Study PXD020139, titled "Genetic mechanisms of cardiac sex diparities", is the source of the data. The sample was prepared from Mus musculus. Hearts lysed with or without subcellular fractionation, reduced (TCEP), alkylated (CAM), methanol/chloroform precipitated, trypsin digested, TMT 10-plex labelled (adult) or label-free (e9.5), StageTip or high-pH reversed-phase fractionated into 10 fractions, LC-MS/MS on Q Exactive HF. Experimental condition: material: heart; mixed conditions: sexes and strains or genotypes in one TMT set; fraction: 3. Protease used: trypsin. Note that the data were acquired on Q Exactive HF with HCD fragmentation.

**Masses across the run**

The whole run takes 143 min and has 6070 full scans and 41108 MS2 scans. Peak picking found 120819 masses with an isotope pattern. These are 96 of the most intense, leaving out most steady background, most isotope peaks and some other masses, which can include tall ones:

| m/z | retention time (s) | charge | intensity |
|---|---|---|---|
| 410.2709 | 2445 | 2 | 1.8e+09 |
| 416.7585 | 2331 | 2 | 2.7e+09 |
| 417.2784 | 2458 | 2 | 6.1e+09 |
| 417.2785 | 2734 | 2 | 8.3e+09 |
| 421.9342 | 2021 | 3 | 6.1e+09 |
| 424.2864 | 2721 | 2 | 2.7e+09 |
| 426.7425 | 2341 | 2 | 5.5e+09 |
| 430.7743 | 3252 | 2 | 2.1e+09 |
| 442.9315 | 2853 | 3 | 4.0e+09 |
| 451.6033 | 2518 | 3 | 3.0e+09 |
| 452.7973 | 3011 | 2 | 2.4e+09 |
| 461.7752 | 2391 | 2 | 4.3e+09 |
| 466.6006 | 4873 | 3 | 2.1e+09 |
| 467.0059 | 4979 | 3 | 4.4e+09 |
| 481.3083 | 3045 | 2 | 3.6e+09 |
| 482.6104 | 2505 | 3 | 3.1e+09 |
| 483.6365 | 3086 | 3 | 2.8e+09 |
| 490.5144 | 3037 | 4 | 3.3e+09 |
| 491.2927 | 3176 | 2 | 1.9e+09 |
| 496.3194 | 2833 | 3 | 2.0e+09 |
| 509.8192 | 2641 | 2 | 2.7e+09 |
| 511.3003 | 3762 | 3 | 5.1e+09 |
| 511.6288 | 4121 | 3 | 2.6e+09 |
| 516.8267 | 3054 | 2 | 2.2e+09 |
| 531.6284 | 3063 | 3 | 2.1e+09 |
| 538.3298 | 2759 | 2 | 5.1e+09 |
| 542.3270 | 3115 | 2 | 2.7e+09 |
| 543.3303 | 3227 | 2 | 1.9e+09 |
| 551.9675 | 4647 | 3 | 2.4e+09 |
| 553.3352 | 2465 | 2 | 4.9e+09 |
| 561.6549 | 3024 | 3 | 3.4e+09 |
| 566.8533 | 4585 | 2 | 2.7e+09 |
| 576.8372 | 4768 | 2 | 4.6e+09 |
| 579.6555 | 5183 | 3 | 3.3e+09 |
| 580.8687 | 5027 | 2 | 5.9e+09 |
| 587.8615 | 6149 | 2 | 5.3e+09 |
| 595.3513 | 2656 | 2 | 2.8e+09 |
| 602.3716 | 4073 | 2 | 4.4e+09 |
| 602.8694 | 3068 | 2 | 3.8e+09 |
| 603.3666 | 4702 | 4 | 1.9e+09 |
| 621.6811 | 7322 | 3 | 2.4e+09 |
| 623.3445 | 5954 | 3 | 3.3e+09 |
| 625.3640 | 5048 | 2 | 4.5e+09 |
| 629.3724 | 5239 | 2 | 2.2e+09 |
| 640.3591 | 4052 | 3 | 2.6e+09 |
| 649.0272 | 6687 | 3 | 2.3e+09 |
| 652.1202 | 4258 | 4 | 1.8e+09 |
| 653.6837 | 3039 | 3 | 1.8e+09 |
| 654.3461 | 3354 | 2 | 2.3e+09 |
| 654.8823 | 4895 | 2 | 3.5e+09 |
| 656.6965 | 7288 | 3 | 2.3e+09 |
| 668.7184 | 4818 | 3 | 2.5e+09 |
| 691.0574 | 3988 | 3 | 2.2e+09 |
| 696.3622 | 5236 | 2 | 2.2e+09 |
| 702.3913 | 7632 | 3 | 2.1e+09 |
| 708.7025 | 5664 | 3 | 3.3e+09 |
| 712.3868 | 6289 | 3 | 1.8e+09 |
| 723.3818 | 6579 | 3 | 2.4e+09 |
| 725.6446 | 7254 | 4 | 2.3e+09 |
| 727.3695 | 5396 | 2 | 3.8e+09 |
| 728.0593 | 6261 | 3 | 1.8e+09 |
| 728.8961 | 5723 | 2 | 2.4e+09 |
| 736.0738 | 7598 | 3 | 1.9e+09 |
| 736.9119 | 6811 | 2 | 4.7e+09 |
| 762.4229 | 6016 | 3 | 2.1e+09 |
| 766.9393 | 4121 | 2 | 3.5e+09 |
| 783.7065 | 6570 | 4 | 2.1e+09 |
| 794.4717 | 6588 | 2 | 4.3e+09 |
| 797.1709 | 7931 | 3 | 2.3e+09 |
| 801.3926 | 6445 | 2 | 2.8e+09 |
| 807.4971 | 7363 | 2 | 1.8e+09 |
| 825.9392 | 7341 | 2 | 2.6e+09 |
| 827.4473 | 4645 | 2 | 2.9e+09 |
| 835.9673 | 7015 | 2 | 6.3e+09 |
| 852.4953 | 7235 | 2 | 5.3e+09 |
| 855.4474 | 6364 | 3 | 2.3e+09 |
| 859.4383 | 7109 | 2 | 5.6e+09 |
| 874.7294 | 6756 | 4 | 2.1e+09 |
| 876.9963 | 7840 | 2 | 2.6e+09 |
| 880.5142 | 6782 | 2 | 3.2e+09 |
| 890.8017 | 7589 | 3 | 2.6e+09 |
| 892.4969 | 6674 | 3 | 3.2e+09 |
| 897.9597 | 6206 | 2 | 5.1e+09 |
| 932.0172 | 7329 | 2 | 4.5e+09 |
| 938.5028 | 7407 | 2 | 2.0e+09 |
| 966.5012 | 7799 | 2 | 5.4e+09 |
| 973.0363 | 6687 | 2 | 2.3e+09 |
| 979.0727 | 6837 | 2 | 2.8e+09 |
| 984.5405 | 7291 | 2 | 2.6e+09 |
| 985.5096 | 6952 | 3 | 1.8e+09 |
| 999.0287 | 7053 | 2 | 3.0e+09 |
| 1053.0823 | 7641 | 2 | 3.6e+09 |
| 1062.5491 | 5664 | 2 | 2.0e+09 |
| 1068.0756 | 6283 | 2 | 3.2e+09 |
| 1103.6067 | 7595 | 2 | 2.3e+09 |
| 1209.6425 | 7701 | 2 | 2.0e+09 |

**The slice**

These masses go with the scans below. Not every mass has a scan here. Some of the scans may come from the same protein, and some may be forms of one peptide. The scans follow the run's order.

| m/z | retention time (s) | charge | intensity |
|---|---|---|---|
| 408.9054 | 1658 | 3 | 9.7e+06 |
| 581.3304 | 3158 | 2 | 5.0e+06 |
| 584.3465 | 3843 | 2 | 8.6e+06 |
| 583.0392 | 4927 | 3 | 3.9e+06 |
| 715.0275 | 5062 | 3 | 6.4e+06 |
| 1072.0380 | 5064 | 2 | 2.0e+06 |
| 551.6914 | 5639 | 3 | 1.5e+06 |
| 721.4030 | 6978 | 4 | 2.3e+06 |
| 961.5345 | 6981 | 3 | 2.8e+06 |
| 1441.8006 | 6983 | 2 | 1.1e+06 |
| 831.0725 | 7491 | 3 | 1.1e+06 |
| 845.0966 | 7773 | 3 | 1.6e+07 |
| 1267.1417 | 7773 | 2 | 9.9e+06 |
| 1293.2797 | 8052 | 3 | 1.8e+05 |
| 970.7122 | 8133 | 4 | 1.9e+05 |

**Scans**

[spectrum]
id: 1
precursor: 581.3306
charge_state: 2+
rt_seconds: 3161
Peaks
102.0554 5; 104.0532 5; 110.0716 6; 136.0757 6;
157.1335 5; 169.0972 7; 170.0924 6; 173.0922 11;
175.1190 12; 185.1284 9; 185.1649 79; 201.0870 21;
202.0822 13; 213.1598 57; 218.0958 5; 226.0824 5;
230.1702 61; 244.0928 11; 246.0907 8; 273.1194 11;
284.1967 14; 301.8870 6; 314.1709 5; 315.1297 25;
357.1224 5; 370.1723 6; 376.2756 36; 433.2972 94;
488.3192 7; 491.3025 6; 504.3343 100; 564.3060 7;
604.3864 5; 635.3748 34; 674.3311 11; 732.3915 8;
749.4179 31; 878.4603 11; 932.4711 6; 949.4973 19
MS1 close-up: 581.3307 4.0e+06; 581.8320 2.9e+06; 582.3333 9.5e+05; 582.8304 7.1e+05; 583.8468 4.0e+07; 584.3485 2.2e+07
Peak assignments:
- 376.2756: y_1 +K(+229.16)
- 433.2972: y_2 +G
- 504.3343: y_3 +A
- 635.3748: y_4 +M
- 749.4179: y_5 +N
- 878.4603: y_6 +E
- 949.4973: y_7 +A
- 213.1598: b_2 +VI
- 284.1967: b_3 +A
- 732.3915: y_5-NH3
- 932.4711: y_7-NH3
- 185.1649: a_2
- 157.1335: int IA-CO
- 173.0922: int AE-CO
- 185.1284: int IA
- 201.0870: int AE
- 218.0958: int NM-CO
- 226.0824: int EN-H2O
- 244.0928: int EN
- 246.0907: int NM
- 314.1709: int IAE
- 315.1297: int AEN
- 102.0554: imm. E
- 104.0532: imm. M
- 230.1702: intact tag
Proposed peptide: VIAENMAGK(+229.16)
P(correct): 99%

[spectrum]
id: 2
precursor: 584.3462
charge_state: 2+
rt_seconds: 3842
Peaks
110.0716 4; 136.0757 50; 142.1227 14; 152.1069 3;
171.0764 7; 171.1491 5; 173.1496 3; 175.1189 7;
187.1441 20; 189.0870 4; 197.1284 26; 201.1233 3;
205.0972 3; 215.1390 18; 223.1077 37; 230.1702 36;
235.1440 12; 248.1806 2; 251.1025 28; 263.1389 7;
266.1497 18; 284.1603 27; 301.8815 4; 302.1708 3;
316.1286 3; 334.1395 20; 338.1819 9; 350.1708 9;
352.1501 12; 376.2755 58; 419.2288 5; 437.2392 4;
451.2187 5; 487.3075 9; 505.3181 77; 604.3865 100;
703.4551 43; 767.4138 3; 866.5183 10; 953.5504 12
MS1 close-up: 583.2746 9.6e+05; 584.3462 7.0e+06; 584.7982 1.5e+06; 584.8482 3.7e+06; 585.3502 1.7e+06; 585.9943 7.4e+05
Peak assignments:
- 376.2755: y_1 +K(+229.16)
- 505.3181: y_2 +E
- 604.3865: y_3 +V
- 703.4551: y_4 +V
- 866.5183: y_5 +Y
- 953.5504: y_6 +S
- 215.1390: b_2 +IT
- 302.1708: b_3 +S
- 487.3075: y_2-H2O
- 197.1284: b_2-H2O
- 284.1603: b_3-H2O
- 187.1441: a_2
- 171.0764: int TS-H2O
- 189.0870: int TS
- 223.1077: int SY-CO
- 235.1440: int YV-CO
- 251.1025: int SY
- 263.1389: int YV
- 334.1395: int TSY-H2O
- 350.1708: int SYV
- 352.1501: int TSY
- 451.2187: int TSYV
- 136.0757: imm. Y
- 230.1702: intact tag
Proposed peptide: ITSYVVEK(+229.16)
P(correct): 99%

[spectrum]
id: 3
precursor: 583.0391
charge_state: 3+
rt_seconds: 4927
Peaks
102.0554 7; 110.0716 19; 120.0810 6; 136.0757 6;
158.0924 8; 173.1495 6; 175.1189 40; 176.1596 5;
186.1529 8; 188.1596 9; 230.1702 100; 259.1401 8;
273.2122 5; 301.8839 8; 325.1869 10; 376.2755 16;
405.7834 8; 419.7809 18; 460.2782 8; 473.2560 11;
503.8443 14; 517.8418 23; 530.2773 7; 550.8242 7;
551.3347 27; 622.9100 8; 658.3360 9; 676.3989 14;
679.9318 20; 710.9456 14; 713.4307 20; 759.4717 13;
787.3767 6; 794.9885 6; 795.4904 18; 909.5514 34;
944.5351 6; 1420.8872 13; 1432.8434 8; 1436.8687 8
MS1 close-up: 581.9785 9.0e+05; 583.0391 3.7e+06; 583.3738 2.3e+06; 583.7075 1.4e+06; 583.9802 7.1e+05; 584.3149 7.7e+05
Peak assignments:
- 175.1189: y_1 +R
- 713.4307: y_6
- 909.5514: y_8 +PV
- 1420.8872: y_11 +PGK(+229.16)
- 710.9456: y_11²⁺
- 419.7809: b_4²⁺
- 517.8418: b_6²⁺ +PV
- 622.9100: b_8²⁺ +PL
- 679.9318: b_9²⁺ +N
- 158.0924: y_1-NH3
- 259.1401: y_2-NH3
- 325.1869: int PLN
- 230.1702: intact tag
Proposed peptide: (+229.16)-PPGK(+229.16)PVPLNITR
P(correct): 99%

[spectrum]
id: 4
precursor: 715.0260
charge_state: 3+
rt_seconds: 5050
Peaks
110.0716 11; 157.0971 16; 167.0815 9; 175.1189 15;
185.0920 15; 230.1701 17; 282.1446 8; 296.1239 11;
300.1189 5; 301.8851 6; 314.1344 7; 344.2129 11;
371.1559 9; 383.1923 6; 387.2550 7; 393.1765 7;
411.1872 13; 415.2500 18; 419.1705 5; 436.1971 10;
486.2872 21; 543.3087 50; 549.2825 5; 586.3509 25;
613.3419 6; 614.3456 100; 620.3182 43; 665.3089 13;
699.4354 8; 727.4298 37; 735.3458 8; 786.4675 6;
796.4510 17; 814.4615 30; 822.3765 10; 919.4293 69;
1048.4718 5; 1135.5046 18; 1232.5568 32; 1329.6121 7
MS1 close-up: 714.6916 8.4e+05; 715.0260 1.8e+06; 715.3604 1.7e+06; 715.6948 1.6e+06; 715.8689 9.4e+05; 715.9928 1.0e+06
Peak assignments:
- 175.1189: y_1 +R
- 436.1971: y_3 +TC(+57.02)
- 549.2825: y_4 +I
- 620.3182: y_5 +A
- 735.3458: y_6 +D
- 822.3765: y_7 +S
- 919.4293: y_8 +P
- 1048.4718: y_9 +E
- 1135.5046: y_10 +S
- 1232.5568: y_11 +P
- 1329.6121: y_12 +P
- 665.3089: y_12²⁺
- 344.2129: b_1 +(+229.16)-N
- 415.2500: b_2 +A
- 486.2872: b_3 +A
- 543.3087: b_4 +G
- 614.3456: b_5 +A
- 727.4298: b_6 +I
- 814.4615: b_7 +S
- 419.1705: y_3-NH3
- 796.4510: b_7-H2O
- 387.2550: a_2
- 586.3509: a_5
- 699.4354: a_6
- 786.4675: a_7
- 157.0971: int SP-CO
- 167.0815: int SP-H2O
- 185.0920: int SP
- 282.1446: int SPP
- 296.1239: int PSE-H2O
- 300.1189: int PSD
- 314.1344: int PSE
- 371.1559: int PSDA
- 411.1872: int PPSE
- 230.1701: intact tag
Proposed peptide: (+229.16)-NAAGAISPPSEPSDAITC(+57.02)R
P(correct): 99%

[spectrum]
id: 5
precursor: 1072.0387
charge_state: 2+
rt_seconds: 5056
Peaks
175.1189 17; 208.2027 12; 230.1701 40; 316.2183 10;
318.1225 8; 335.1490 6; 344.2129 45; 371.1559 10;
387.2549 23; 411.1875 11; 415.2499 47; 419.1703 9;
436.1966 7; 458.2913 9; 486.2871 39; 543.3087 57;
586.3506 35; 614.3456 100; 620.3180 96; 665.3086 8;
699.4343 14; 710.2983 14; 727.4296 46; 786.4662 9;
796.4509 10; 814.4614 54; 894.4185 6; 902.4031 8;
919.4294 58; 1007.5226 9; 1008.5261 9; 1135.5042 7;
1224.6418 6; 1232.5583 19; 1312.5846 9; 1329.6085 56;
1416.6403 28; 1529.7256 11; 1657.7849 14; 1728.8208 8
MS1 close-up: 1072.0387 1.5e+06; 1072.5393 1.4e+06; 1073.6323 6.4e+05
Same neutral mass as scan 4, in a different charge state and at about the same time. The peaks in common include that scan's y_1, y_3, y_5, y_8, y_10, y_11, y_12 and y_12²⁺.
Peak assignments:
- 175.1189: y_1 +R
- 335.1490: y_2 +C(+57.02)
- 436.1966: y_3 +T
- 620.3180: y_5 +AI
- 919.4294: y_8 +PSD
- 1135.5042: y_10 +SE
- 1232.5583: y_11 +P
- 1329.6085: y_12 +P
- 665.3086: y_12²⁺
- 1416.6403: y_13 +S
- 1529.7256: y_14 +I
- 1657.7849: y_16 +GA
- 1728.8208: y_17 +A
- 344.2129: b_1 +(+229.16)-N
- 415.2499: b_2 +A
- 486.2871: b_3 +A
- 543.3087: b_4 +G
- 614.3456: b_5 +A
- 727.4296: b_6 +I
- 814.4614: b_7 +S
- 1224.6418: b_11
- 318.1225: y_2-NH3
- 419.1703: y_3-NH3
- 902.4031: y_8-NH3
- 1312.5846: y_12-NH3
- 796.4509: b_7-H2O
- 316.2183: a_1
- 387.2549: a_2
- 458.2913: a_3
- 586.3506: a_5
- 699.4343: a_6
- 786.4662: a_7
- 371.1559: int PSDA
- 411.1875: int PPSE
- 230.1701: intact tag
Proposed peptide: (+229.16)-NAAGAISPPSEPSDAITC(+57.02)R
P(correct): 99%

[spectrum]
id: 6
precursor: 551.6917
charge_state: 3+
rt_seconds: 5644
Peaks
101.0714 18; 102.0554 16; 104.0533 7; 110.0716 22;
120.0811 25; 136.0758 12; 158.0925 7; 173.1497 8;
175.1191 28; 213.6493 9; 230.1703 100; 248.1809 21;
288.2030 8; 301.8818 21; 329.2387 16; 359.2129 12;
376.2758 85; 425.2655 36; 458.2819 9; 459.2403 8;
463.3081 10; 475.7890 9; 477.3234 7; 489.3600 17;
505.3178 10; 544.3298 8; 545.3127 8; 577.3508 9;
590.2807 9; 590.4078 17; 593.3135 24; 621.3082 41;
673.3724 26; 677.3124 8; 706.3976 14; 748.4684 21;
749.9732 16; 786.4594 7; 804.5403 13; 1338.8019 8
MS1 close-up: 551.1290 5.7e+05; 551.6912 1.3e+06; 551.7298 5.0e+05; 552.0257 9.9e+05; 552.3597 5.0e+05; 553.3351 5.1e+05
Peak assignments:
- 376.2758: y_1 +K(+229.16)
- 489.3600: y_2 +L
- 590.4078: y_3 +T
- 804.5403: y_5 +TI
- 425.2655: b_3²⁺ +(+229.16)-FK(+229.16)D
- 475.7890: b_4²⁺ +T
- 120.0811: imm. F
- 230.1703: intact tag
Proposed peptide: (+229.16)-FK(+229.16)DTITLK(+229.16)
P(correct): 99%

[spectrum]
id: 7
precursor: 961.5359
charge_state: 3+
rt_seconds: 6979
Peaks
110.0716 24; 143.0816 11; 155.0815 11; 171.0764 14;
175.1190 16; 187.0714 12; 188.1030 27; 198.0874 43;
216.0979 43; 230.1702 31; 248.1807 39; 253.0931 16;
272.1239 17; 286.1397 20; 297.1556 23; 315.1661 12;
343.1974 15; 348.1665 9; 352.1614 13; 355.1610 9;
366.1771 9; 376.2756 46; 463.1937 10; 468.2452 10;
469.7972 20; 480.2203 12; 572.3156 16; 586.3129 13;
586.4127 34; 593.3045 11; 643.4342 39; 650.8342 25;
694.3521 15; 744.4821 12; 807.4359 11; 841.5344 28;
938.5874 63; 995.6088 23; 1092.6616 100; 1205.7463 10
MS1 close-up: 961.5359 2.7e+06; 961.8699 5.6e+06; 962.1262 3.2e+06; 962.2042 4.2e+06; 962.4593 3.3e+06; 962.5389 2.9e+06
Peak assignments:
- 376.2756: y_1 +K(+229.16)
- 586.4127: y_3 +PI
- 643.4342: y_4 +G
- 744.4821: y_5 +T
- 841.5344: y_6 +P
- 938.5874: y_7 +P
- 469.7972: y_7²⁺
- 995.6088: y_8 +G
- 1092.6616: y_9 +P
- 1205.7463: y_10 +I
- 216.0979: b_2 +NT
- 315.1661: b_3 +V
- 198.0874: b_2-H2O
- 297.1556: b_3-H2O
- 355.1610: b_4-NH3
- 188.1030: a_2
- 155.0815: int PG
- 187.0714: int GE
- 253.0931: int HD
- 272.1239: int VGD
- 286.1397: int VGE
- 343.1974: int TIQ
- 352.1614: int VHD
- 366.1771: int HDI
- 480.2203: int QVHD
- 110.0716: imm. H
- 230.1702: intact tag
Proposed peptide: NTVGEVGDVITIQVHDIPGPPTGPIK(+229.16)
P(correct): 90%

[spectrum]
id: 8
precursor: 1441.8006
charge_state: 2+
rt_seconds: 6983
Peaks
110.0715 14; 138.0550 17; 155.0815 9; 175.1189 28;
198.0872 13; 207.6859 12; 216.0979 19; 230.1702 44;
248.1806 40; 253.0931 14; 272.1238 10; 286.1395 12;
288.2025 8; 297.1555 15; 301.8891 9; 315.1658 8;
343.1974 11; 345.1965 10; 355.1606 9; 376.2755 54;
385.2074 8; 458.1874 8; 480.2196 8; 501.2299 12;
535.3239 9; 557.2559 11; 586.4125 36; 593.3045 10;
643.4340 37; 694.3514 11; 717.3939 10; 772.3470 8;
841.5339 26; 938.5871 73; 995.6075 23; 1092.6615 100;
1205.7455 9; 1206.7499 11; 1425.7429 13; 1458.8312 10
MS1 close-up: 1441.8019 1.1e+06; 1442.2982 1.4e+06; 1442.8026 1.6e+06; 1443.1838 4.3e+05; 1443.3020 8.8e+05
The same neutral mass as scan 7, at another charge and at about the same time. The peaks in common include that scan's y_1, y_3, y_4, y_6, y_7, y_8, y_9 and y_10.
Peak assignments:
- 376.2755: y_1 +K(+229.16)
- 586.4125: y_3 +PI
- 643.4340: y_4 +G
- 841.5339: y_6 +PT
- 938.5871: y_7 +P
- 995.6075: y_8 +G
- 1092.6615: y_9 +P
- 1205.7455: y_10 +I
- 216.0979: b_2 +NT
- 315.1658: b_3 +V
- 501.2299: b_5 +GE
- 772.3470: b_8 +VGD
- 198.0872: b_2-H2O
- 297.1555: b_3-H2O
- 355.1606: b_4-NH3
- 155.0815: int PG
- 253.0931: int HD
- 272.1238: int VGD
- 286.1395: int VGE
- 343.1974: int TIQ
- 385.2074: int VGEV
- 480.2196: int QVHD
- 110.0715: imm. H
- 230.1702: intact tag
- 1206.7499: y_10 iso1
Proposed peptide: NTVGEVGDVITIQVHDIPGPPTGPIK(+229.16)
P(correct): 99%

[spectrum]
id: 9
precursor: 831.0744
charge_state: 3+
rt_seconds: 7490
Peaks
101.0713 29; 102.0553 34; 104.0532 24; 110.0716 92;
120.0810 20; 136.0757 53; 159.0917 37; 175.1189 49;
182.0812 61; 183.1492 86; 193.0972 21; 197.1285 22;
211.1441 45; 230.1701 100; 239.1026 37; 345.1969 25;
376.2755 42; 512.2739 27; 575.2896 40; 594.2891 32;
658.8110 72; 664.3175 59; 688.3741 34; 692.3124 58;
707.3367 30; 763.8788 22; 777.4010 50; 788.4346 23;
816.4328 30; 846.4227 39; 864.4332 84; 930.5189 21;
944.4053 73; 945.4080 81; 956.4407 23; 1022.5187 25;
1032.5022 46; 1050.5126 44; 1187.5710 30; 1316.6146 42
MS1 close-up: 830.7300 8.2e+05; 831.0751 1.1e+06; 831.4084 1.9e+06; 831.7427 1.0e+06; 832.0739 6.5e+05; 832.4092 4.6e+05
Peak assignments:
- 182.0812: y_1 +Y
- 239.1026: y_2 +G
- 345.1969: b_1 +(+229.16)-D
- 664.3175: b_4 +SMT
- 777.4010: b_5 +I
- 864.4332: b_6 +S
- 1050.5126: b_7 +W
- 1187.5710: b_8 +H
- 594.2891: b_8²⁺
- 1316.6146: b_9 +E
- 658.8110: b_9²⁺
- 707.3367: b_10²⁺ +P
- 763.8788: b_11²⁺ +L
- 846.4227: b_6-H2O
- 1032.5022: b_7-H2O
- 956.4407: b_16-H2O²⁺
- 1022.5187: a_7
- 183.1492: int PL-CO
- 211.1441: int PL
- 102.0553: imm. E
- 104.0532: imm. M
- 110.0716: imm. H
- 136.0757: imm. Y
- 159.0917: imm. W
- 230.1701: intact tag
Proposed peptide: (+229.16)-DSMTISWHEPLSDGGSPILGY
P(correct): 99%

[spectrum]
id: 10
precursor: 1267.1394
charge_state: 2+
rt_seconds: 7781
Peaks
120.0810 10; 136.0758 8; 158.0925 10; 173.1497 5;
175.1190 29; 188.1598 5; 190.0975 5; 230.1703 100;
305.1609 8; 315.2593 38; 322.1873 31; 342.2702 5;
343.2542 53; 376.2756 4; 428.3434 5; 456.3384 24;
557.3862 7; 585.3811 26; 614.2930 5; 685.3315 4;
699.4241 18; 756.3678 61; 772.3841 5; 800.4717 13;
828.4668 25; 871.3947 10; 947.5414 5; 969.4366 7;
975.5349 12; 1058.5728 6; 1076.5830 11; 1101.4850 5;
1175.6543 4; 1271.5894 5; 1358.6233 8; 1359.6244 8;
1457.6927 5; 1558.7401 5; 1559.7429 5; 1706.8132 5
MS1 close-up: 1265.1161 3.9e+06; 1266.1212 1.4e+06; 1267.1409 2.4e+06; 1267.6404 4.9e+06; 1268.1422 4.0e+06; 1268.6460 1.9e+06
Peak assignments:
- 175.1190: y_1 +R
- 322.1873: y_2 +F
- 614.2930: y_4 +YE
- 685.3315: y_5 +A
- 756.3678: y_6 +A
- 871.3947: y_7 +D
- 1101.4850: y_9 +TE
- 1271.5894: y_11 +GL
- 1358.6233: y_12 +S
- 1457.6927: y_13 +V
- 1558.7401: y_14 +T
- 343.2542: b_1 +(+229.16)-I
- 456.3384: b_2 +L
- 585.3811: b_3 +E
- 699.4241: b_4 +N
- 828.4668: b_5 +E
- 975.5349: b_6 +F
- 1076.5830: b_7 +T
- 1175.6543: b_8 +V
- 158.0925: y_1-NH3
- 305.1609: y_2-NH3
- 1058.5728: b_7-H2O
- 315.2593: a_1
- 428.3434: a_2
- 557.3862: a_3
- 800.4717: a_5
- 947.5414: a_6
- 120.0810: imm. F
- 136.0758: imm. Y
- 230.1703: intact tag
- 1359.6244: y_12 iso1
- 1559.7429: y_14 iso1
Proposed peptide: (+229.16)-ILENEFTVSGLTEDAAYEFR
P(correct): 99%

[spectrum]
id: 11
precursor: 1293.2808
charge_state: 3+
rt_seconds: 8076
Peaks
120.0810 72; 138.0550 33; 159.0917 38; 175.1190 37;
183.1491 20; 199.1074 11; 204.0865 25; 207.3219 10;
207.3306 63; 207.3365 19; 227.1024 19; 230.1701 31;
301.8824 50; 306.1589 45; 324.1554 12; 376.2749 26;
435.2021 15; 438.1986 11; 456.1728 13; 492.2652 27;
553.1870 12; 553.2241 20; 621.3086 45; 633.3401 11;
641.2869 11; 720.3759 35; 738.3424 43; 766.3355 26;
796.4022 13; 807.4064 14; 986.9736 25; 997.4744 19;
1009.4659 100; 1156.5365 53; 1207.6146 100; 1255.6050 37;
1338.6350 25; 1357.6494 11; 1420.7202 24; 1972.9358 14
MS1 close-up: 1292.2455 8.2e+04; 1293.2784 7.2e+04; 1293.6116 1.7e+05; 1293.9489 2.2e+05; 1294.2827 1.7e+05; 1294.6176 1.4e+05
Peak assignments:
- 175.1190: y_1 +R
- 306.1589: y_2 +M
- 435.2021: y_3 +E
- 633.3401: y_5 +VV
- 796.4022: y_6 +Y
- 997.4744: y_8 +SN
- 1207.6146: y_10 +PI
- 1420.7202: y_13 +GGV
- 1972.9358: y_18
- 986.9736: y_18²⁺
- 492.2652: b_2 +(+229.16)-FD
- 621.3086: b_3 +E
- 720.3759: b_4 +V
- 807.4064: b_5 +S
- 1009.4659: b_7 +SD
- 1156.5365: b_8 +F
- 1255.6050: b_9 +V
- 1338.6350: b_10-H2O
- 199.1074: int EP-CO
- 227.1024: int EP
- 324.1554: int EPP
- 438.1986: int PPEN
- 456.1728: int PEND
- 553.2241: int PPEND
- 120.0810: imm. F
- 159.0917: imm. W
- 230.1701: intact tag
Proposed peptide: (+229.16)-FDEVSSDFVTFSWEPPENDGGVPISNYVVEMR
P(correct): 99%

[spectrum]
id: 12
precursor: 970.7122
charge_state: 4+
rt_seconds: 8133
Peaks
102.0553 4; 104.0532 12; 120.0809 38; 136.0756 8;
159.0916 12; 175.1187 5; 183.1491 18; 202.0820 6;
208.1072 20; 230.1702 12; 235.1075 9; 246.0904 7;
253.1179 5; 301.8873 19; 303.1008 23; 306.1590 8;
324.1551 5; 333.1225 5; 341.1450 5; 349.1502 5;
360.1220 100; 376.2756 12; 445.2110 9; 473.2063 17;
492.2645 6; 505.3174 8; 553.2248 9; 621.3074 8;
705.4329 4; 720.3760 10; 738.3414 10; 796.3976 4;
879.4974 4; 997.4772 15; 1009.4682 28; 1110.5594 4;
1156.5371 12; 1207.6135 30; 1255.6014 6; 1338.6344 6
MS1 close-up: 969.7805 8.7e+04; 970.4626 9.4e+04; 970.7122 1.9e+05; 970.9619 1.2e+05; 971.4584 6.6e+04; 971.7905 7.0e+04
Peak assignments:
- 175.1187: y_1 +R
- 306.1590: y_2 +M
- 796.3976: y_6
- 997.4772: y_8 +SN
- 1110.5594: y_9 +I
- 1207.6135: y_10 +P
- 492.2645: b_2 +(+229.16)-FD
- 621.3074: b_3 +E
- 720.3760: b_4 +V
- 1009.4682: b_7 +SSD
- 1156.5371: b_8 +F
- 1255.6014: b_9 +V
- 1338.6344: b_10-H2O
- 202.0820: int SN
- 235.1075: int FS
- 324.1551: int EPP
- 341.1450: int PEN
- 553.2248: int PPEND
- 102.0553: imm. E
- 104.0532: imm. M
- 120.0809: imm. F
- 136.0756: imm. Y
- 159.0916: imm. W
- 230.1702: intact tag
Proposed peptide: (+229.16)-FDEVSSDFVTFSWEPPENDGGVPISNYVVEMR picked at isotope +2
P(correct): 90%

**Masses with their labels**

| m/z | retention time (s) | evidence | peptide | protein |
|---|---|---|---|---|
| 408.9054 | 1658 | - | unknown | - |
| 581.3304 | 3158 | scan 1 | VIAENMAGK(+229.16) | Ttn |
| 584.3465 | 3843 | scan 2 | ITSYVVEK(+229.16) | Ttn |
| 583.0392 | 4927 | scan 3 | (+229.16)-PPGK(+229.16)PVPLNITR | Ttn |
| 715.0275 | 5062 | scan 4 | (+229.16)-NAAGAISPPSEPSDAITC(+57.02)R | Ttn |
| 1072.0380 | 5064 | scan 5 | (+229.16)-NAAGAISPPSEPSDAITC(+57.02)R | Ttn |
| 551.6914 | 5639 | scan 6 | (+229.16)-FK(+229.16)DTITLK(+229.16) | Ttn |
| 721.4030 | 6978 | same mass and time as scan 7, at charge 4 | NTVGEVGDVITIQVHDIPGPPTGPIK(+229.16) | Ttn |
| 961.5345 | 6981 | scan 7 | NTVGEVGDVITIQVHDIPGPPTGPIK(+229.16) | Ttn |
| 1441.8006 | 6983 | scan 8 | NTVGEVGDVITIQVHDIPGPPTGPIK(+229.16) | Ttn |
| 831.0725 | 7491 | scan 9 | (+229.16)-DSMTISWHEPLSDGGSPILGY | Ttn |
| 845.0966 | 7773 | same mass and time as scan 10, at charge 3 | (+229.16)-ILENEFTVSGLTEDAAYEFR | Ttn |
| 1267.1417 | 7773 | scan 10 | (+229.16)-ILENEFTVSGLTEDAAYEFR | Ttn |
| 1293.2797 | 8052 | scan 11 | (+229.16)-FDEVSSDFVTFSWEPPENDGGVPISNYVVEMR | Ttn |
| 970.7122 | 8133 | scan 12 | (+229.16)-FDEVSSDFVTFSWEPPENDGGVPISNYVVEMR picked at isotope +2 | Ttn |

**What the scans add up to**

- Scans 1, 2, 3, 4, 5, 6, 7, 8, 9, 10, 11 and 12: 9 peptides of Titin (Ttn, A2ASS6). These scans cover residues 22931-22988, 23062-23082, 23122-23130, 23148-23159, 23177-23184, 23200-23219, 23224-23242 and 23256-23263 of its 35213 residues.